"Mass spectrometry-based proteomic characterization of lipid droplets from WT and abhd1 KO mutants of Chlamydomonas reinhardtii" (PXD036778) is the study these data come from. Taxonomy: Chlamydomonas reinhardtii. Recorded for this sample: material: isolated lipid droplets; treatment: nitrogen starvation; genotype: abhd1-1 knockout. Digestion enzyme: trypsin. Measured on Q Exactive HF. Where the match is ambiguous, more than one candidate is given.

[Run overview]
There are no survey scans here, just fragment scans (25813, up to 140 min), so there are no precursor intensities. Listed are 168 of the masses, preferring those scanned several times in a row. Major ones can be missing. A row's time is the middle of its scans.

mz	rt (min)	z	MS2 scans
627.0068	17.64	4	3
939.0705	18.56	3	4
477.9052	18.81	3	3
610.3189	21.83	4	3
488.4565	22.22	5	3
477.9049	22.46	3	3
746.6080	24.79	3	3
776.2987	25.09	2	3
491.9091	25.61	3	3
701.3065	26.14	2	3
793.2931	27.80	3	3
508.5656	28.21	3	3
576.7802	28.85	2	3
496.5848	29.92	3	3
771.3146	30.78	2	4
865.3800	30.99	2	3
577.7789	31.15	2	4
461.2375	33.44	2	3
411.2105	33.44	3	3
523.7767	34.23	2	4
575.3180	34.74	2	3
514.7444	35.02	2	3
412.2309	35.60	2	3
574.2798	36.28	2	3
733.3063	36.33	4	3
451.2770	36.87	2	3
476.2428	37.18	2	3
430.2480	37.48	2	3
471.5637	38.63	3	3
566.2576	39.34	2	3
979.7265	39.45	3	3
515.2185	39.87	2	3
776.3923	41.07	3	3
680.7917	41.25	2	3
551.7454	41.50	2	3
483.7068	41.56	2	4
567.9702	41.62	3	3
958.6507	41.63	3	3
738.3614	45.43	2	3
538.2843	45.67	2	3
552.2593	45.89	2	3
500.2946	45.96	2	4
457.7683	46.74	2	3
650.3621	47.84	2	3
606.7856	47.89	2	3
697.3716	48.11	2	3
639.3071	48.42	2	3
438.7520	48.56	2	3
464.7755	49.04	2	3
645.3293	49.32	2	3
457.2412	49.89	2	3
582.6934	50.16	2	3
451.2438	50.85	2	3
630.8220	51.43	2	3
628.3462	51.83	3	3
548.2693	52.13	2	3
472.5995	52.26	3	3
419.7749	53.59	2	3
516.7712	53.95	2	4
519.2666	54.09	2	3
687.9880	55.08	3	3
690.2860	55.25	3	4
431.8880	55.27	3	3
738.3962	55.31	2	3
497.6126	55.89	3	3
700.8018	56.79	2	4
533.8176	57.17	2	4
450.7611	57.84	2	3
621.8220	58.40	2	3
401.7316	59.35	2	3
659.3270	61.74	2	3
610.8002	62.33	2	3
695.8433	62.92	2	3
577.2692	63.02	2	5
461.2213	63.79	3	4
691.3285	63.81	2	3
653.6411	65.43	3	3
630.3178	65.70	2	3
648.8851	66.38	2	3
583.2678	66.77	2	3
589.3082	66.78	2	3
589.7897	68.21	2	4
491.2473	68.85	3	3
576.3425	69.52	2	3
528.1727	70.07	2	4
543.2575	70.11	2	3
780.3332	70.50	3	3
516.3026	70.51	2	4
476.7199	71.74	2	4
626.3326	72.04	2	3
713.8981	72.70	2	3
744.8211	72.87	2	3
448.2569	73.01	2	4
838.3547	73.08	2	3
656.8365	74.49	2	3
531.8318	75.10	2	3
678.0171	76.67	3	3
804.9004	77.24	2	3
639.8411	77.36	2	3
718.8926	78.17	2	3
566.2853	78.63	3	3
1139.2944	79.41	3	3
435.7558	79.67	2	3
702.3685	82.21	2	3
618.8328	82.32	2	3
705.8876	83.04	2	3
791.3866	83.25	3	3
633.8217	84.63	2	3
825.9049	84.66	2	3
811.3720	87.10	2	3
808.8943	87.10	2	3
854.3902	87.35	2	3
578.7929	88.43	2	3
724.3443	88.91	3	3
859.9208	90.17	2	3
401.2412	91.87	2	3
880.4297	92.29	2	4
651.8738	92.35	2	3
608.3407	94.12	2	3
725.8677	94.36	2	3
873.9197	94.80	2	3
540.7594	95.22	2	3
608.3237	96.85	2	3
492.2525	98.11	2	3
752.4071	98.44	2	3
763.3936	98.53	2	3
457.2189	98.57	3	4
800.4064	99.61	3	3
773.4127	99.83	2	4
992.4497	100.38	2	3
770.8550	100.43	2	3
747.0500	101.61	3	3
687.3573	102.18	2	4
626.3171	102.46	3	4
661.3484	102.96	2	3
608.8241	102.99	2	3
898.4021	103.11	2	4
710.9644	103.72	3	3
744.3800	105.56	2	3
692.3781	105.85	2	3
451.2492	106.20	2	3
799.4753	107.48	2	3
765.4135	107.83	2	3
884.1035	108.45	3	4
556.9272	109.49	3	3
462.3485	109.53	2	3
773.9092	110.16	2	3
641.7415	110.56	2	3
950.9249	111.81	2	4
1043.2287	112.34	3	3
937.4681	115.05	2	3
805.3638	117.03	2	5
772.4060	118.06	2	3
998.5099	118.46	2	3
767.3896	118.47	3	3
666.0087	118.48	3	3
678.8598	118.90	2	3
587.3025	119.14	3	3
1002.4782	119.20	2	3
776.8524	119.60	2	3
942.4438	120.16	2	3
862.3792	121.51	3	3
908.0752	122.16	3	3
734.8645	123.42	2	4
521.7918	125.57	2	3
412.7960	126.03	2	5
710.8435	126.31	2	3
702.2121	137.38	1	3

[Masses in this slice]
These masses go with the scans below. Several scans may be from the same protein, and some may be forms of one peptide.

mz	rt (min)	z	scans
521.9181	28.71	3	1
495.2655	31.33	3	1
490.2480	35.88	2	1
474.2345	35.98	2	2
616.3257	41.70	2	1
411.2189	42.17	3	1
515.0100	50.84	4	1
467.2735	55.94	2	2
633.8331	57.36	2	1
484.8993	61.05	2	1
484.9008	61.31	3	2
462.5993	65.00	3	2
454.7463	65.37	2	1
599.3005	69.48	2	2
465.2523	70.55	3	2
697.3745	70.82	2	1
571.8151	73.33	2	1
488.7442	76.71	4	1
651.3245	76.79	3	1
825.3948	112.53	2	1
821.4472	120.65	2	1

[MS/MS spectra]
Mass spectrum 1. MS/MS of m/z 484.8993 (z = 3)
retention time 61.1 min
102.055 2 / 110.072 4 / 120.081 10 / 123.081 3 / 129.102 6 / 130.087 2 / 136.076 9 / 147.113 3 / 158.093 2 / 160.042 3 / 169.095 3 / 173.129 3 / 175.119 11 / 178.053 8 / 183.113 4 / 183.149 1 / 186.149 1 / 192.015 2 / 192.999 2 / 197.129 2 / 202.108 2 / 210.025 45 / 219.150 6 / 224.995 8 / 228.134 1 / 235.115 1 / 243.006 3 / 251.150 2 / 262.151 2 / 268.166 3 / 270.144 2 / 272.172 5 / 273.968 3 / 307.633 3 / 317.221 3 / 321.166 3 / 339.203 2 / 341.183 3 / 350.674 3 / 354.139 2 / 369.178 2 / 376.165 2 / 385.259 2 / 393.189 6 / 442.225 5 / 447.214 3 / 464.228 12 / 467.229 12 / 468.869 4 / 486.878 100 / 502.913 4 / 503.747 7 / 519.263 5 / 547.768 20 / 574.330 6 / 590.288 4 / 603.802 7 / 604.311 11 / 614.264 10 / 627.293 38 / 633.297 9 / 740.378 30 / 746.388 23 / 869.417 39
Likeliest peptide: VPYSHELYAMSR (fairly high, 90%)
Explained peaks: {"E immonium": 102.055, "H immonium": 110.072, "Y immonium": 136.076, "y1-NH3": 158.093, "y1": 175.119, "b2": 197.129, "y2": 262.151, "internal SHE": 354.139, "y3-NH3": 376.165, "y3": 393.189, "y4": 464.228, "internal SHEL": 467.229, "y8²⁺": 503.747, "y5": 627.293, "y6": 740.378, "y7": 869.417}

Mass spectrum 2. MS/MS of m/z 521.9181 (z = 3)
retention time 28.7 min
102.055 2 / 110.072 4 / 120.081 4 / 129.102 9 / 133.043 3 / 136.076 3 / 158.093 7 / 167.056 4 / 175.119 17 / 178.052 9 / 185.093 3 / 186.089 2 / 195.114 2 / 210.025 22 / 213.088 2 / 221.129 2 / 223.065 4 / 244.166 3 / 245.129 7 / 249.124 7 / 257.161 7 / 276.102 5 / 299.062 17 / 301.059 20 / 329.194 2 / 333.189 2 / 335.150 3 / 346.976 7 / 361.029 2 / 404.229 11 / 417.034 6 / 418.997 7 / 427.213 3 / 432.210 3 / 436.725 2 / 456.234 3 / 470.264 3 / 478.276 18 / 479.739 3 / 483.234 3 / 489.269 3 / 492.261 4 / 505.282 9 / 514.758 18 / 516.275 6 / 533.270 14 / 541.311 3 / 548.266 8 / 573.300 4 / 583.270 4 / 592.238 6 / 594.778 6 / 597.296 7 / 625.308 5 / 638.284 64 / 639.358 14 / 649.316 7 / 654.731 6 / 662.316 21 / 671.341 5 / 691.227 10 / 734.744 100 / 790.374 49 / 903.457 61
Likeliest peptide: NAEM[+15.9949]AKLQEEASAR (high, 99%)
Explained peaks: {"E immonium": 102.055, "a2": 158.093, "y1": 175.119, "b2": 186.089, "y3": 333.189, "y4": 404.229, "y9²⁺": 516.275, "y5": 533.270, "y11²⁺": 625.308, "y6": 662.316, "y7": 790.374, "y8": 903.457}

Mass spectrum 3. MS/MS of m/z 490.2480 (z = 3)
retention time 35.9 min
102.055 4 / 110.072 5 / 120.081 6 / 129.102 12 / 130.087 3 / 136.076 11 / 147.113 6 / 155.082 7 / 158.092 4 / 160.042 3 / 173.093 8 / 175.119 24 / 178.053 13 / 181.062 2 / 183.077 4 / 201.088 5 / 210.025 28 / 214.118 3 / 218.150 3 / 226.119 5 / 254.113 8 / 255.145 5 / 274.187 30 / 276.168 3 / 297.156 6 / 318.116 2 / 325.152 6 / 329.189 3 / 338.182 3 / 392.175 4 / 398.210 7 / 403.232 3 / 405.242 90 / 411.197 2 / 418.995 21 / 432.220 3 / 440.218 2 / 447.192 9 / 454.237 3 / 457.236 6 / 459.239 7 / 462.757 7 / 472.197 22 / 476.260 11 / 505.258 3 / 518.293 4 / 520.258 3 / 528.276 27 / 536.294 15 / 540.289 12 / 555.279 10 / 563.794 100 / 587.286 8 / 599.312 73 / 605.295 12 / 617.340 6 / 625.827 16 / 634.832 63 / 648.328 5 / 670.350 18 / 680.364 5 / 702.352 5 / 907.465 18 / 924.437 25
Likeliest peptide: EAAAAMDLRHEVR (high, 99%)
Explained peaks: {"a1": 102.055, "H immonium": 110.072, "y1-NH3": 158.092, "a2": 173.093, "y1": 175.119, "b2-H2O": 183.077, "b2": 201.088, "internal AAA": 214.118, "b3-H2O": 254.113, "y2": 274.187, "b4-H2O": 325.152, "y3": 403.232, "y6²⁺": 405.242, "y7-NH3²⁺": 454.237, "y7²⁺": 462.757, "y8²⁺": 528.276, "internal LRHE": 536.294, "y4": 540.289, "y9-NH3²⁺": 555.279, "y9²⁺": 563.794, "y10²⁺": 599.312, "y11-H2O²⁺": 625.827, "y11²⁺": 634.832, "y12²⁺": 670.350}

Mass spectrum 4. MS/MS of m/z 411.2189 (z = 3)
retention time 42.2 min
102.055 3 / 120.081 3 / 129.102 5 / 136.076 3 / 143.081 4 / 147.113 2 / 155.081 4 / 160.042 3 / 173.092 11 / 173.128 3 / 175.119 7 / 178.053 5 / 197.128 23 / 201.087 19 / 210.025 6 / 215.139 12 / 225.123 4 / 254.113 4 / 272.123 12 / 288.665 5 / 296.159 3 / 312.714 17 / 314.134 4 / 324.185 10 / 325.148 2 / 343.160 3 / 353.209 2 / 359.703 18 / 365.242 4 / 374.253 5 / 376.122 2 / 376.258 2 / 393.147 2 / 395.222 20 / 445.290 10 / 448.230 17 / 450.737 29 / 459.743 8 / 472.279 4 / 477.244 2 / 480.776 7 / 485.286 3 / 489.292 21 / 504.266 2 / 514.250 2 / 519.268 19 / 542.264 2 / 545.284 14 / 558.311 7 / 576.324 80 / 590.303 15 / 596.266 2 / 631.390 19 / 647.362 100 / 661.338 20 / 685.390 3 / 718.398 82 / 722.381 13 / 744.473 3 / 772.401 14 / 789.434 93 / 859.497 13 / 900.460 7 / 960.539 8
Likeliest peptide: ELAEAAASWRK (high, 99%)
Explained peaks: {"a1": 102.055, "y1-H2O": 129.102, "internal AA": 143.081, "y1": 147.113, "internal AE-CO": 173.092, "internal AE": 201.087, "a2": 215.139, "b2-H2O": 225.123, "internal AEA-H2O": 254.113, "internal AEA": 272.123, "y4²⁺": 288.665, "b3-H2O": 296.159, "y5²⁺": 324.185, "internal AEAA": 343.160, "y6²⁺": 359.703, "y7²⁺": 395.222, "y8-H2O²⁺": 450.737, "y8²⁺": 459.743, "y3": 489.292, "b5": 514.250, "y4-H2O": 558.311, "y4": 576.324, "y5": 647.362, "y6": 718.398, "y7-NH3": 772.401, "y7": 789.434, "y8-H2O": 900.460}

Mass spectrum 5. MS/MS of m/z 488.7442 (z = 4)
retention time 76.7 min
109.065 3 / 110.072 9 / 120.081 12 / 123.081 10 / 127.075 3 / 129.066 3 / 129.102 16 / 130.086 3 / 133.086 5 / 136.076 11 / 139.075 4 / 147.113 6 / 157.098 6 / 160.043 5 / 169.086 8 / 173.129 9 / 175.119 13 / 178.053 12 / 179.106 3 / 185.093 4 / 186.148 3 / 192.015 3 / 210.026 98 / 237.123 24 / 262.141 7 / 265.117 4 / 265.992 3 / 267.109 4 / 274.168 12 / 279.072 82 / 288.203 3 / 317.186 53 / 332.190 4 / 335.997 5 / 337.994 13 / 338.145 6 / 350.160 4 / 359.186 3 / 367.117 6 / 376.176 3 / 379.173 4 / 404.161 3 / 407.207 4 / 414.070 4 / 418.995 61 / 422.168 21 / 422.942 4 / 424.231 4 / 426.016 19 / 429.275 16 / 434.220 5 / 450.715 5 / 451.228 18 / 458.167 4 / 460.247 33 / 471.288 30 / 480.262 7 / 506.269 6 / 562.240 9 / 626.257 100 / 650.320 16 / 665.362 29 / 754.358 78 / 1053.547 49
Likeliest peptide: SPTYAEHLSVIKGFC[+57.0215]DK (high, 99%)
Explained peaks: {"H immonium": 110.072, "F immonium": 120.081, "y1-H2O": 129.102, "y1-NH3": 130.086, "Y immonium": 136.076, "y1": 147.113, "a2": 157.098, "b2": 185.093, "y2": 262.141, "internal AEH": 338.145, "y3-H2O": 404.161, "y3": 422.168, "y7²⁺": 434.220, "internal AEHL": 451.228, "y5": 626.257, "y6": 754.358, "y9": 1053.547}

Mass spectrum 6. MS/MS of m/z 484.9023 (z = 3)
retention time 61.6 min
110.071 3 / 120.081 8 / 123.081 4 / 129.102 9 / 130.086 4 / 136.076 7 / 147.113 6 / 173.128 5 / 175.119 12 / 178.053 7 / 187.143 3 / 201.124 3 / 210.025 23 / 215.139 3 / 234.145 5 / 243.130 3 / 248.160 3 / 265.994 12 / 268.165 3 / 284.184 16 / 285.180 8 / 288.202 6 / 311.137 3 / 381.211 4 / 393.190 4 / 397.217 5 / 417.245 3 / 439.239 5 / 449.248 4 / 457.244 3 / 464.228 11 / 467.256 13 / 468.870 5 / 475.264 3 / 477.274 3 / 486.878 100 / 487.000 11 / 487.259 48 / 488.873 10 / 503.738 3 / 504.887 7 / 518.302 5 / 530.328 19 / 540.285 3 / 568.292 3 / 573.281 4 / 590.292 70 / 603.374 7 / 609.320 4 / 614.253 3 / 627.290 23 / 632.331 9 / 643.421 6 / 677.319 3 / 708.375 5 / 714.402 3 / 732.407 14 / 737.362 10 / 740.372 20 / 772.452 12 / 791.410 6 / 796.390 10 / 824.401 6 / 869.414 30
The same precursor as scan 1. The peaks in common include that scan's y1, y3, y4, y5, y6, y7 and y8²⁺.
Likeliest peptide: VPYSHELYAMSR (high, 99%)
Explained peaks: {"H immonium": 110.071, "Y immonium": 136.076, "y1": 175.119, "y3": 393.190, "y4": 464.228, "y8²⁺": 503.738, "y5": 627.290, "y11²⁺": 677.319, "y6": 740.372, "y7": 869.414}

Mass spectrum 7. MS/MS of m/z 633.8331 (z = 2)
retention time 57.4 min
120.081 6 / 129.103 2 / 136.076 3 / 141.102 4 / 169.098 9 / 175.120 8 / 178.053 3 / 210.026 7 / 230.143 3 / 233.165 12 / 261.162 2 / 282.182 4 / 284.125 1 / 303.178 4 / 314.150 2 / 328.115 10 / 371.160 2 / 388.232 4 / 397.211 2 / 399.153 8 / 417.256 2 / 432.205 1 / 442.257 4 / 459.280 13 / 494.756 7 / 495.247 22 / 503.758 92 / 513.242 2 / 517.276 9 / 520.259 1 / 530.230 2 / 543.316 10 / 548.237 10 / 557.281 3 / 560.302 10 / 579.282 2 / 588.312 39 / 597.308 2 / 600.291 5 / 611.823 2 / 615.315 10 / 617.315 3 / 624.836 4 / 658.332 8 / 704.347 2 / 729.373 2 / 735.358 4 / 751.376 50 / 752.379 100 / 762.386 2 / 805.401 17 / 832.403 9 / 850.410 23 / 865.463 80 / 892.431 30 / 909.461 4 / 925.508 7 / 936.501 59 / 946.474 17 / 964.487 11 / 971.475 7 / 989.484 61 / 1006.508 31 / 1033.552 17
Likeliest peptide: FLPSFTDRQR (high, 99%)
Explained peaks: {"F immonium": 120.081, "y1": 175.120, "a2": 233.165, "b2": 261.162, "y2": 303.178, "y3-NH3": 442.257, "y3": 459.280, "y8-H2O²⁺": 494.756, "y8-NH3²⁺": 495.247, "y8²⁺": 503.758, "internal PSFTD": 548.237, "y4-NH3": 557.281, "y9²⁺": 560.302, "y5-NH3": 658.332, "y6-NH3": 805.401, "y7-NH3": 892.431, "y7": 909.461, "a8": 936.501, "b8-H2O": 946.474, "b8": 964.487, "y8-NH3": 989.484, "y8": 1006.508}

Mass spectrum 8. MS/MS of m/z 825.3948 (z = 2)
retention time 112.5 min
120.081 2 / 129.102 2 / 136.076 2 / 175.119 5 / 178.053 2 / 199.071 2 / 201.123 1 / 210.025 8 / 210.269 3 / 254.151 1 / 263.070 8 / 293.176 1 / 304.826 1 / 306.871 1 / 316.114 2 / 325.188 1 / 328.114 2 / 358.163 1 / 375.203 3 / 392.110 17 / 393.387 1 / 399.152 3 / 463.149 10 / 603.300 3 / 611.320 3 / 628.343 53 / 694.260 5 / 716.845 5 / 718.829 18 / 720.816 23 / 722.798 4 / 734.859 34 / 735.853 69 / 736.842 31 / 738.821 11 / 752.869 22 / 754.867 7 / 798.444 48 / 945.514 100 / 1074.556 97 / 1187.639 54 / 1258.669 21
Likeliest peptide: M[+15.9949]DEALEFGLPGVAER (high, 99%)
Explained peaks: {"F immonium": 120.081, "y1": 175.119, "b2-CH4SO": 199.071, "internal PGV": 254.151, "b2": 263.070, "internal DEA": 316.114, "internal GLPG": 325.188, "b3-CH4SO": 328.114, "y3": 375.203, "b3": 392.110, "b4-CH4SO": 399.152, "b4": 463.149, "y6-NH3": 611.320, "y6": 628.343, "y8": 798.444, "y9": 945.514, "y10": 1074.556, "y11": 1187.639, "y12": 1258.669}

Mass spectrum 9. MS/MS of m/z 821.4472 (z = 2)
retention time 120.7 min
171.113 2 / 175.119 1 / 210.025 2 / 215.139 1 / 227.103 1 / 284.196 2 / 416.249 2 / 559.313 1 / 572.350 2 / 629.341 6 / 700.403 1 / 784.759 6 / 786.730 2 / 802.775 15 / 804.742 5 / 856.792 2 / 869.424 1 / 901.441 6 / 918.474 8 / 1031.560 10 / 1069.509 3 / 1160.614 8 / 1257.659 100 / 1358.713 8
Likeliest peptide: AVLTPEIW[+31.9898]QGVLQR (fairly high, 90%)
Explained peaks: {"b2": 171.113, "y1": 175.119, "internal LT": 215.139, "internal PE": 227.103, "b3": 284.196, "y5": 572.350, "y10²⁺": 629.341, "y6": 700.403, "y7-NH3": 901.441, "y7": 918.474, "y8": 1031.560, "y9": 1160.614, "y10": 1257.659, "y11": 1358.713}

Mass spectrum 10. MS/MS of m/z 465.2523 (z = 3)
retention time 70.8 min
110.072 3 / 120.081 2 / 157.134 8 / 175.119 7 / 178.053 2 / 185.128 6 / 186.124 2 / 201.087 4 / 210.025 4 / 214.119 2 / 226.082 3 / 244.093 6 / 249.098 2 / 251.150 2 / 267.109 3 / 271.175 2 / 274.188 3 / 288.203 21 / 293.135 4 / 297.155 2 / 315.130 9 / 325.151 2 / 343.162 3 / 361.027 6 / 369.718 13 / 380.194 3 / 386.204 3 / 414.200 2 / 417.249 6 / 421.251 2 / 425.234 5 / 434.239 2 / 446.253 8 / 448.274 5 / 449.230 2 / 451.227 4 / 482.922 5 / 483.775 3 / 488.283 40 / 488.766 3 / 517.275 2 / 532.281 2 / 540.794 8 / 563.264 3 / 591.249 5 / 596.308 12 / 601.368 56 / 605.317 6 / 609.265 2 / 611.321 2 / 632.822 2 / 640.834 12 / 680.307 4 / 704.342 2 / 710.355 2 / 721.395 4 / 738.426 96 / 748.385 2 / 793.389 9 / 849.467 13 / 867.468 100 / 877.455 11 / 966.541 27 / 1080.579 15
Likeliest peptide: LAENVEHLAELR (high, 99%)
Explained peaks: {"H immonium": 110.072, "a2": 157.134, "y1": 175.119, "b2": 185.128, "internal NV-CO": 186.124, "internal AE": 201.087, "internal NV": 214.119, "internal EN-H2O": 226.082, "internal EN": 244.093, "internal EH-H2O": 249.098, "internal HL": 251.150, "internal EH": 267.109, "y2-NH3": 271.175, "y2": 288.203, "internal AEN": 315.130, "internal ENV-H2O": 325.151, "internal ENV": 343.162, "y6²⁺": 369.718, "internal EHL": 380.194, "internal AENV": 414.200, "y3": 417.249, "y7-H2O²⁺": 425.234, "y7²⁺": 434.239, "y8²⁺": 483.775, "y4": 488.283, "y9-NH3²⁺": 532.281, "y9²⁺": 540.794, "y10-H2O²⁺": 596.308, "y5": 601.368, "y10²⁺": 605.317, "y11²⁺": 640.834, "y6-NH3": 721.395, "y6": 738.426, "b7": 793.389, "y7-H2O": 849.467, "y7": 867.468, "y8": 966.541, "y9": 1080.579}

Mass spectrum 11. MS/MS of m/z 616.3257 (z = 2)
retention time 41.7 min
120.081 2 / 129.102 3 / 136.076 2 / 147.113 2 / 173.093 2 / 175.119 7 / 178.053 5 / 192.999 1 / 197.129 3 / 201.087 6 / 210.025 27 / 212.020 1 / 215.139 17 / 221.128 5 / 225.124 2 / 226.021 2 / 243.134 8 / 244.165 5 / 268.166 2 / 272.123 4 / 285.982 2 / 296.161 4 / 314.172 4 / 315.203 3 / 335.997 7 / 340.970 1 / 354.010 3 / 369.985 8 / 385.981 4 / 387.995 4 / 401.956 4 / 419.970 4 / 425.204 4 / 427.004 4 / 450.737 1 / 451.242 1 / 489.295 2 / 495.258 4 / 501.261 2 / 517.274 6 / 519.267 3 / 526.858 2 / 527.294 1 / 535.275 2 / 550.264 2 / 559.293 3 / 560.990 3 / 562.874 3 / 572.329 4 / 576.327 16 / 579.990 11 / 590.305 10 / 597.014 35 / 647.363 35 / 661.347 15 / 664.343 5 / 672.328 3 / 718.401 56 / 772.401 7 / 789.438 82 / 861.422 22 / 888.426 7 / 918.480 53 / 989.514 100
Same neutral mass as scan 4, at another charge and at about the same time. Shared peaks include scan 4's y1, y3, y4, y5, y6 and y7.
Likeliest peptide: ELAEAAASWRK (high, 99%)
Explained peaks: {"y1-H2O": 129.102, "y1": 147.113, "internal AE-CO": 173.093, "internal AE": 201.087, "a2": 215.139, "b2-H2O": 225.124, "b2": 243.134, "internal AEA": 272.123, "b3-H2O": 296.161, "b3": 314.172, "b4-H2O": 425.204, "y8-H2O²⁺": 450.737, "y8-H2O²⁺+i": 451.242, "y3": 489.295, "y9²⁺": 495.258, "internal ASWR": 501.261, "y4": 576.327, "y5": 647.363, "y6": 718.401, "y7": 789.438, "y8": 918.480, "y9": 989.514}

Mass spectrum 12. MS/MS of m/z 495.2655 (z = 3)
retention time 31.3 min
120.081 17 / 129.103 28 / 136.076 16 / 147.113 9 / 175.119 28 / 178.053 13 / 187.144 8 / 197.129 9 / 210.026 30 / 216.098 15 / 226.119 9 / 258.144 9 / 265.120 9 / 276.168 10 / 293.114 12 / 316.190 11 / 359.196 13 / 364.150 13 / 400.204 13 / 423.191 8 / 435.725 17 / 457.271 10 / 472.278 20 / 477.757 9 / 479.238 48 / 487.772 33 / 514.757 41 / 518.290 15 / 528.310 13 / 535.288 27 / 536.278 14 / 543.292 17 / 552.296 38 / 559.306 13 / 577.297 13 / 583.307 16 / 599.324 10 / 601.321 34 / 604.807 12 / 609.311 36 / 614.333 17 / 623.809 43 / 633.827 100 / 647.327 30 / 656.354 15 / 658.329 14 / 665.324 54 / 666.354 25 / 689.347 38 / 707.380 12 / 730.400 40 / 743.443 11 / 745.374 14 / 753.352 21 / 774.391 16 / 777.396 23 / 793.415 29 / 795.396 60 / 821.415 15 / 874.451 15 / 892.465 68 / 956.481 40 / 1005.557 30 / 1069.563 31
Likeliest peptide: ATNKLYKEIM[+15.9949]EK (high, 99%)
Explained peaks: {"y1-H2O": 129.103, "Y immonium": 136.076, "y1": 147.113, "y2-H2O": 258.144, "y3-CH4SO": 359.196, "y3": 423.191, "y4-CH4SO": 472.278, "b5": 528.310, "y8²⁺": 535.288, "y4": 536.278, "y5-CH4SO": 601.321, "y10²⁺": 656.354, "y5": 665.324, "y6": 793.415, "y7": 956.481, "y8": 1069.563}

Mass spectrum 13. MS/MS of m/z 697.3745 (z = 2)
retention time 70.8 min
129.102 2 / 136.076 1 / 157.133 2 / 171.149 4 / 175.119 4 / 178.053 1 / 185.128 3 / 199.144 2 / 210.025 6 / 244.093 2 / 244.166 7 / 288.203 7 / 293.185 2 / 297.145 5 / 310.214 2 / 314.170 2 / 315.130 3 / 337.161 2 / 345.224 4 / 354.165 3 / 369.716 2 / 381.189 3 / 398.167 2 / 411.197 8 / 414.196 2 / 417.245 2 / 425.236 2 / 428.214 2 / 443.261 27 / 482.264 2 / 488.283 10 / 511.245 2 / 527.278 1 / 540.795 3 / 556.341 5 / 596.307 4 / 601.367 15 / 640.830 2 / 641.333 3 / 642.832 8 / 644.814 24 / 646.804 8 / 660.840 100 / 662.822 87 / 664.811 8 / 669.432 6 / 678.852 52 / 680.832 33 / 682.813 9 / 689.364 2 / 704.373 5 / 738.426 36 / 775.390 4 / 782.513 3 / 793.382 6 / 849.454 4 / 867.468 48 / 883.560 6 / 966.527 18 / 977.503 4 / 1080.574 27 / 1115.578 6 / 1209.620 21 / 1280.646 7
The same neutral mass as scan 10, in a different charge state and at about the same time. Recurring here: that scan's y5, y6, y6²⁺, y7, y8, y9, y9²⁺ and y11²⁺.
Likeliest peptide: LAENVEHLAELR (high, 99%)
Explained peaks: {"a2": 157.133, "y1": 175.119, "b2": 185.128, "y2": 288.203, "b3": 314.170, "internal AEN": 315.130, "y6²⁺": 369.716, "internal AENV": 414.196, "y3": 417.245, "y7-H2O²⁺": 425.236, "b4": 428.214, "y4": 488.283, "b5": 527.278, "y9²⁺": 540.795, "y10-H2O²⁺": 596.307, "y5": 601.367, "y11²⁺": 640.830, "y11²⁺+i": 641.333, "y6": 738.426, "b7": 793.382, "y7-H2O": 849.454, "y7": 867.468, "y8": 966.527, "b9": 977.503, "y9": 1080.574, "y10": 1209.620, "y11": 1280.646}

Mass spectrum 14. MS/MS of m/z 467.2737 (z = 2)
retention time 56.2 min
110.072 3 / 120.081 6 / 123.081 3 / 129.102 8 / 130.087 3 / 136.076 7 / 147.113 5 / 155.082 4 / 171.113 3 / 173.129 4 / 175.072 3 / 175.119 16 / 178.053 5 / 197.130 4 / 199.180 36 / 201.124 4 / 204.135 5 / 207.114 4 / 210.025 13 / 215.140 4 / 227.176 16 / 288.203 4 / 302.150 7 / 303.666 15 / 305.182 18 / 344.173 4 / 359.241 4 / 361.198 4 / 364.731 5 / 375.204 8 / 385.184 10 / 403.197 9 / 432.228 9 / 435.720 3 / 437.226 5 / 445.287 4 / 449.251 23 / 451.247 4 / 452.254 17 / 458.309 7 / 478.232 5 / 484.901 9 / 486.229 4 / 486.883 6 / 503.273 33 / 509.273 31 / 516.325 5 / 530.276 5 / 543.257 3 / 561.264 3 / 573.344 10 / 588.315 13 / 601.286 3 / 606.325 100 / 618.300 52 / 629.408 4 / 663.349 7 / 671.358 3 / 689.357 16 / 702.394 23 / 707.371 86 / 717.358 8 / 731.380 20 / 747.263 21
Likeliest peptide: LITPGFTGK (high, 99%)
Explained peaks: {"F immonium": 120.081, "y1-H2O": 129.102, "y1-NH3": 130.087, "y1": 147.113, "internal PG": 155.082, "internal IT-H2O": 197.130, "a2": 199.180, "y2": 204.135, "internal IT": 215.140, "b2": 227.176, "internal PGF": 302.150, "y6²⁺": 303.666, "y3": 305.182, "internal TPGF": 403.197, "y4": 452.254, "y5": 509.273, "y6-H2O": 588.315, "y6": 606.325, "y7-H2O": 689.357, "y7": 707.371}

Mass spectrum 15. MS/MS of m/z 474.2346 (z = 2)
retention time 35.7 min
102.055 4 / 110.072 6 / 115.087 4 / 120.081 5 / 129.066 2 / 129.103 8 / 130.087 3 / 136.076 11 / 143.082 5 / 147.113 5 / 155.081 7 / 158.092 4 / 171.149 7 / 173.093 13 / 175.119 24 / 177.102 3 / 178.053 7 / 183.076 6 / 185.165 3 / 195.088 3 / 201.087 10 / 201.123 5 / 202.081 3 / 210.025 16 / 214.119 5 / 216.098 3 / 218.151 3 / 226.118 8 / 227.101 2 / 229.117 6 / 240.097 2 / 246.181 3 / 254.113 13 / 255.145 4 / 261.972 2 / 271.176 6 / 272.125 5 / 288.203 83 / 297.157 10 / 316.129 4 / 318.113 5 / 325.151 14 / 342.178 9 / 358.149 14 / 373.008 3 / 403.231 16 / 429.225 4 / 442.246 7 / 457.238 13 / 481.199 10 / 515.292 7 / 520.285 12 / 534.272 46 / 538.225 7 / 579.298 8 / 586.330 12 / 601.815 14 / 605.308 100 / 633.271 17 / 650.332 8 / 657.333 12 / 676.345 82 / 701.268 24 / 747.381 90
Likeliest peptide: EAAAAMDLR (high, 99%)
Explained peaks: {"a1": 102.055, "internal AA-CO": 115.087, "internal AA": 143.082, "y1-NH3": 158.092, "a2": 173.093, "y1": 175.119, "b2-H2O": 183.076, "b2": 201.087, "internal DL-CO": 201.123, "internal AAA": 214.119, "internal DL": 229.117, "b3-H2O": 254.113, "y2-NH3": 271.176, "b3": 272.125, "y2": 288.203, "internal AMD": 318.113, "b4-H2O": 325.151, "y3": 403.231, "y4": 534.272, "y5": 605.308, "y6": 676.345, "y7": 747.381}

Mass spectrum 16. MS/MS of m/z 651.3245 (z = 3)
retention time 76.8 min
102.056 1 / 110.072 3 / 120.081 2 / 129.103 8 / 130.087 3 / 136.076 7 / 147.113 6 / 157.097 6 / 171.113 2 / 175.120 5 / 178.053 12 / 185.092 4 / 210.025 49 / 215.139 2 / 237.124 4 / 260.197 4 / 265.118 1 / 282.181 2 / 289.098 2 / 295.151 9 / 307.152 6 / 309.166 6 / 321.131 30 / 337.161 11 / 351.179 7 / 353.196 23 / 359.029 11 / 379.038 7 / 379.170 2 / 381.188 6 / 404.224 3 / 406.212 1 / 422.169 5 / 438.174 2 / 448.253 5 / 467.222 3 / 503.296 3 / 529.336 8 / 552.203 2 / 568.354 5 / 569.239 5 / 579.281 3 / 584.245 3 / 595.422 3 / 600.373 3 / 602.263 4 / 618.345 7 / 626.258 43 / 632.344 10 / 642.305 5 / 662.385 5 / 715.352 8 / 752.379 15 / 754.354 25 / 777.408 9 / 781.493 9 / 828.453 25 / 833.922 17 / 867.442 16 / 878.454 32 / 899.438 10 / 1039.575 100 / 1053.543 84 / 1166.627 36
Same neutral mass as scan 5, in a different charge state and at about the same time. The peaks in common include that scan's b2, y1, y3, y5, y6 and y9.
Likeliest peptide: SPTYAEHLSVIKGFC[+57.0215]DK (high, 99%)
Explained peaks: {"E immonium": 102.056, "H immonium": 110.072, "F immonium": 120.081, "y1-H2O": 129.103, "y1-NH3": 130.087, "Y immonium": 136.076, "y1": 147.113, "a2": 157.097, "b2": 185.092, "y3": 422.169, "internal EHLS": 467.222, "y4-NH3": 552.203, "y4": 569.239, "y5": 626.258, "y13²⁺": 752.379, "y6": 754.354, "y14²⁺": 833.922, "y7": 867.442, "b8": 899.438, "y9": 1053.543, "y10": 1166.627}

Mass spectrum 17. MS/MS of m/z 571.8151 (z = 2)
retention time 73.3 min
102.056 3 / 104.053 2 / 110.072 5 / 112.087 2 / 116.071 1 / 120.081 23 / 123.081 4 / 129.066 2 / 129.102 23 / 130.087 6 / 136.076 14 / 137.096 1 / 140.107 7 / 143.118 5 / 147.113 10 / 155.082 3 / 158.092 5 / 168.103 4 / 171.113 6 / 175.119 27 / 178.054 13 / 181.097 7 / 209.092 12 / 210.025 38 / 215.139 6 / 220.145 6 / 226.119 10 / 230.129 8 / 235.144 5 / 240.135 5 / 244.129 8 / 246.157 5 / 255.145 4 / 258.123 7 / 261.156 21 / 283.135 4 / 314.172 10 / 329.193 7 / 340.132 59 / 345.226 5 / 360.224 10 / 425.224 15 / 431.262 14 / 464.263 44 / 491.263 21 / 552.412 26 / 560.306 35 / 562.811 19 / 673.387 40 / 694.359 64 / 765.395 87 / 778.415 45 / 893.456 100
Likeliest peptide: QPMLLEAVNK (high, 99%)
Explained peaks: {"E immonium": 102.056, "M immonium": 104.053, "y1-H2O": 129.102, "y1-NH3": 130.087, "internal AV-CO": 143.118, "y1": 147.113, "internal AV": 171.113, "b2-NH3": 209.092, "b2": 226.119, "y2-NH3": 244.129, "y2": 261.156, "internal LEA": 314.172, "b3-NH3": 340.132, "y3": 360.224, "y4": 431.262, "y5": 560.306, "precursor-H2O²⁺": 562.811, "y6": 673.387, "b6-H2O": 694.359, "b7-H2O": 765.395}

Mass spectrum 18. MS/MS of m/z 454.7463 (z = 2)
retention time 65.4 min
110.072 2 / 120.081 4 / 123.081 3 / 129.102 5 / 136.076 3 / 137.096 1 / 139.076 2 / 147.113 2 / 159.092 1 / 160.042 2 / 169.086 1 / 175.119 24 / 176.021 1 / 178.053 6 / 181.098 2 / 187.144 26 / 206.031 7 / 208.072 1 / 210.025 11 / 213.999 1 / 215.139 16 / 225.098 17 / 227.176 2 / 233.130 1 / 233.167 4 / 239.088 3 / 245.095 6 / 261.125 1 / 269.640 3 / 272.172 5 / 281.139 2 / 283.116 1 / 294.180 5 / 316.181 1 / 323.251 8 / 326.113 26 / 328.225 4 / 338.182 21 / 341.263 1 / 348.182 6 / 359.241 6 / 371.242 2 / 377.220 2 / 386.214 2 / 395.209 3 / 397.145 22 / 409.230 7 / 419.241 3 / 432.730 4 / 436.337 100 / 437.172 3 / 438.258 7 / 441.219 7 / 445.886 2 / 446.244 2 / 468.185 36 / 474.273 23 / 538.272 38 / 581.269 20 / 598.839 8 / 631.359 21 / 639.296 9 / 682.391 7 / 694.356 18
Likeliest peptide: TLLLAAC[+47.9847]R (fairly high, 90%)
Explained peaks: {"y1": 175.119, "a2": 187.144, "b2": 215.139, "y2": 326.113, "b3": 328.225, "y3": 397.145, "y4": 468.185, "y5": 581.269, "y6": 694.356}

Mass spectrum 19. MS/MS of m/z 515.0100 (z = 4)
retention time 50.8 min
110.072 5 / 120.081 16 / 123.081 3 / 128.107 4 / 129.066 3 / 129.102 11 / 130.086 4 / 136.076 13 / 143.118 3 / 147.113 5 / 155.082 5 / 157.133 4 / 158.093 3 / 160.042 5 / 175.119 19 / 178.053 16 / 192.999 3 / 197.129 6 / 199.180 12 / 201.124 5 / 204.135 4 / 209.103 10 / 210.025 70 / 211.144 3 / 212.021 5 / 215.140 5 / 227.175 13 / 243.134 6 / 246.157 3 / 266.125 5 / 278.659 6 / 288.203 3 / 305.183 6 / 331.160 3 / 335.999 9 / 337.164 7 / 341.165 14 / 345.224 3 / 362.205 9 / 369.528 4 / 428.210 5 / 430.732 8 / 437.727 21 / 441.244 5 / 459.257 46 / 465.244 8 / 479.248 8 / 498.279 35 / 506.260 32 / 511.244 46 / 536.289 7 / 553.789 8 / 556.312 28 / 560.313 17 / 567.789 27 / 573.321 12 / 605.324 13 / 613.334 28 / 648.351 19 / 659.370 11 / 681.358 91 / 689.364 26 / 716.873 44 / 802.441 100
Likeliest peptide: AHGAPFRHM[+15.9949]LFYGPPGTGK (high, 99%)
Explained peaks: {"H immonium": 110.072, "F immonium": 120.081, "y1-H2O": 129.102, "y1-NH3": 130.086, "Y immonium": 136.076, "y1": 147.113, "y2": 204.135, "b2": 209.103, "b3": 266.125, "y6²⁺": 278.659, "y3": 305.183, "b4": 337.164, "b9³⁺": 341.165, "y4": 362.205, "b8²⁺": 437.727, "y5-H2O": 441.244, "y5": 459.257, "b9²⁺": 511.244, "y6": 556.312, "b10²⁺": 567.789, "y7": 613.334}

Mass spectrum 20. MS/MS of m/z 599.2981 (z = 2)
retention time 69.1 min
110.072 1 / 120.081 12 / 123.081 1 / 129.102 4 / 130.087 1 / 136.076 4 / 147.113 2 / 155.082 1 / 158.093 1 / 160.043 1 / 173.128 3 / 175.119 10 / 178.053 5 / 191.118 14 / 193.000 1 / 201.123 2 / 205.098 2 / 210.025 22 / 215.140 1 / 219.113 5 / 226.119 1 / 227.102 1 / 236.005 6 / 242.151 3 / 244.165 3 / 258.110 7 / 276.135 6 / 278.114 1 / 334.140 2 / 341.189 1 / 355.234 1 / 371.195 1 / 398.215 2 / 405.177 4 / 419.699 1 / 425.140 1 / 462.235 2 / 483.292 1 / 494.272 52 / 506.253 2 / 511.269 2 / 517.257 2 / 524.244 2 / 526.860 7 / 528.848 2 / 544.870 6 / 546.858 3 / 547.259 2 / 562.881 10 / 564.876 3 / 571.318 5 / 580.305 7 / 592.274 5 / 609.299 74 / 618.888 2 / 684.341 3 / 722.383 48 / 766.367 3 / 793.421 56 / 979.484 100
Likeliest peptide: AFGEALDGYVR (high, 99%)
Explained peaks: {"F immonium": 120.081, "Y immonium": 136.076, "y1-NH3": 158.093, "y1": 175.119, "a2": 191.118, "internal FG": 205.098, "b2": 219.113, "internal GEA": 258.110, "b3": 276.135, "internal FGE": 334.140, "internal GEAL": 371.195, "b4": 405.177, "y4": 494.272, "y5-NH3": 592.274, "y5": 609.299, "y6": 722.383, "y7": 793.421, "y9": 979.484}

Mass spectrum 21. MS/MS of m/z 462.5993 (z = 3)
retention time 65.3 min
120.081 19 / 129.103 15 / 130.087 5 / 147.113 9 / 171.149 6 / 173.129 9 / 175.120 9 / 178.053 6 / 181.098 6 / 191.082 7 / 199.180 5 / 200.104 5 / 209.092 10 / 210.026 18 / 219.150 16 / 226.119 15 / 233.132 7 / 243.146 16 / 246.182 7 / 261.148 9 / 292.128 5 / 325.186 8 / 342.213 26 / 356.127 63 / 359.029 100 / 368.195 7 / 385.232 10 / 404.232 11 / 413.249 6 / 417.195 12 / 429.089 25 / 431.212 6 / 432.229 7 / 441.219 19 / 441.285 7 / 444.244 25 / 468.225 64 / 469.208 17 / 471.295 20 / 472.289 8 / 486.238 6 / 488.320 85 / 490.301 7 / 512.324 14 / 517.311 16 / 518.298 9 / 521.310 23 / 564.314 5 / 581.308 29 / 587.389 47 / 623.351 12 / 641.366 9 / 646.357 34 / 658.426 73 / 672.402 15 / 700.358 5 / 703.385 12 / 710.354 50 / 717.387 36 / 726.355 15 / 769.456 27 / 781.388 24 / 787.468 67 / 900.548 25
Likeliest peptide: QPM[+15.9949]LLEAVNKVK (high, 99%)
Explained peaks: {"y1-H2O": 129.103, "y1-NH3": 130.087, "y1": 147.113, "b2-NH3": 209.092, "b2": 226.119, "internal NK": 243.146, "y2": 246.182, "internal VNK": 342.213, "b3-NH3": 356.127, "y7-H2O²⁺": 385.232, "internal AVNK": 413.249, "internal VNKV": 441.285, "b4-H2O": 468.225, "b4-NH3": 469.208, "y4-NH3": 471.295, "b4": 486.238, "y4": 488.320, "b5-H2O": 581.308, "y5": 587.389, "y6": 658.426, "b6-H2O": 710.354, "y7-H2O": 769.456, "b7-H2O": 781.388, "y7": 787.468, "y8": 900.548}

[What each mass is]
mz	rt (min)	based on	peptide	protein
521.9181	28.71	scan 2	NAEM[+15.9949]AKLQEEASAR	AAA+ ATPase domain-containing protein (A0A2K3DV76)
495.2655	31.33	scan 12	ATNKLYKEIM[+15.9949]EK	Putative NADH:ubiquinone oxidoreductase 12.5 kDa subunit (Q6V504)
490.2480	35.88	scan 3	EAAAAMDLRHEVR	Alpha-1,3/1,6-mannosyltransferase ALG2 (A0A2K3E1V4)
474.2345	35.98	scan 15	EAAAAMDLR	Alpha-1,3/1,6-mannosyltransferase ALG2 (A0A2K3E1V4)
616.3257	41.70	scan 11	ELAEAAASWRK	Alpha-1,3/1,6-mannosyltransferase ALG2 (A0A2K3E1V4)
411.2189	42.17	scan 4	ELAEAAASWRK	Alpha-1,3/1,6-mannosyltransferase ALG2 (A0A2K3E1V4)
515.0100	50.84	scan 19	AHGAPFRHM[+15.9949]LFYGPPGTGK	AAA+ ATPase domain-containing protein (A0A2K3DV76)
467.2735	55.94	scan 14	LITPGFTGK	Peroxisomal biogenesis factor 11 (A0A2K3DMT5)
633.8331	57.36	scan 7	FLPSFTDRQR	Alpha-1,3/1,6-mannosyltransferase ALG2 (A0A2K3E1V4)
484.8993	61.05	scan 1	VPYSHELYAMSR	Putative NADH:ubiquinone oxidoreductase 12.5 kDa subunit (Q6V504)
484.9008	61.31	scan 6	VPYSHELYAMSR	Putative NADH:ubiquinone oxidoreductase 12.5 kDa subunit (Q6V504)
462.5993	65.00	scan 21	QPM[+15.9949]LLEAVNKVK	Peroxisomal biogenesis factor 11 (A0A2K3DMT5)
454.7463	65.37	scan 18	TLLLAAC[+47.9847]R	Alpha-1,3/1,6-mannosyltransferase ALG2 (A0A2K3E1V4)
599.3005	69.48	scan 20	AFGEALDGYVR	Alpha-1,3/1,6-mannosyltransferase ALG2 (A0A2K3E1V4)
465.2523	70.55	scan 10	LAENVEHLAELR	Alpha-1,3/1,6-mannosyltransferase ALG2 (A0A2K3E1V4)
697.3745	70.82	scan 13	LAENVEHLAELR	Alpha-1,3/1,6-mannosyltransferase ALG2 (A0A2K3E1V4)
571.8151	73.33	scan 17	QPMLLEAVNK	Peroxisomal biogenesis factor 11 (A0A2K3DMT5)
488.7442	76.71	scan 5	SPTYAEHLSVIKGFC[+57.0215]DK	Peroxisomal biogenesis factor 11 (A0A2K3DMT5)
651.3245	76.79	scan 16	SPTYAEHLSVIKGFC[+57.0215]DK	Peroxisomal biogenesis factor 11 (A0A2K3DMT5)
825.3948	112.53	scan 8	M[+15.9949]DEALEFGLPGVAER	AAA+ ATPase domain-containing protein (A0A2K3DV76)
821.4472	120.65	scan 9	AVLTPEIW[+31.9898]QGVLQR	AAA+ ATPase domain-containing protein (A0A2K3DV76)

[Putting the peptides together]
- Scans 1, 6 and 12: 2 peptides of Putative NADH:ubiquinone oxidoreductase 12.5 kDa subunit (CHLRE_07g333900v5, Q6V504). These scans cover residues 8-19 and 55-66 of its 106 residues.
- Scans 2, 8, 9 and 19: 4 peptides of AAA+ ATPase domain-containing protein (CHLRE_03g144967v5, A0A2K3DV76). These scans cover residues 148-161, 346-364, 472-486 and 577-590 of its 621 residues.
- Scans 3, 4, 7, 10, 11, 13, 15, 18 and 20: 7 peptides of Alpha-1,3/1,6-mannosyltransferase ALG2 (CHLRE_02g095147v5, A0A2K3E1V4). These scans cover residues 211-221, 299-341 and 438-448 of its 471 residues.
- Scans 5, 14, 16, 17 and 21: 4 peptides of Peroxisomal biogenesis factor 11 (CHLRE_06g263300v5, A0A2K3DMT5). These scans cover residues 2-18 and 71-91 of its 234 residues.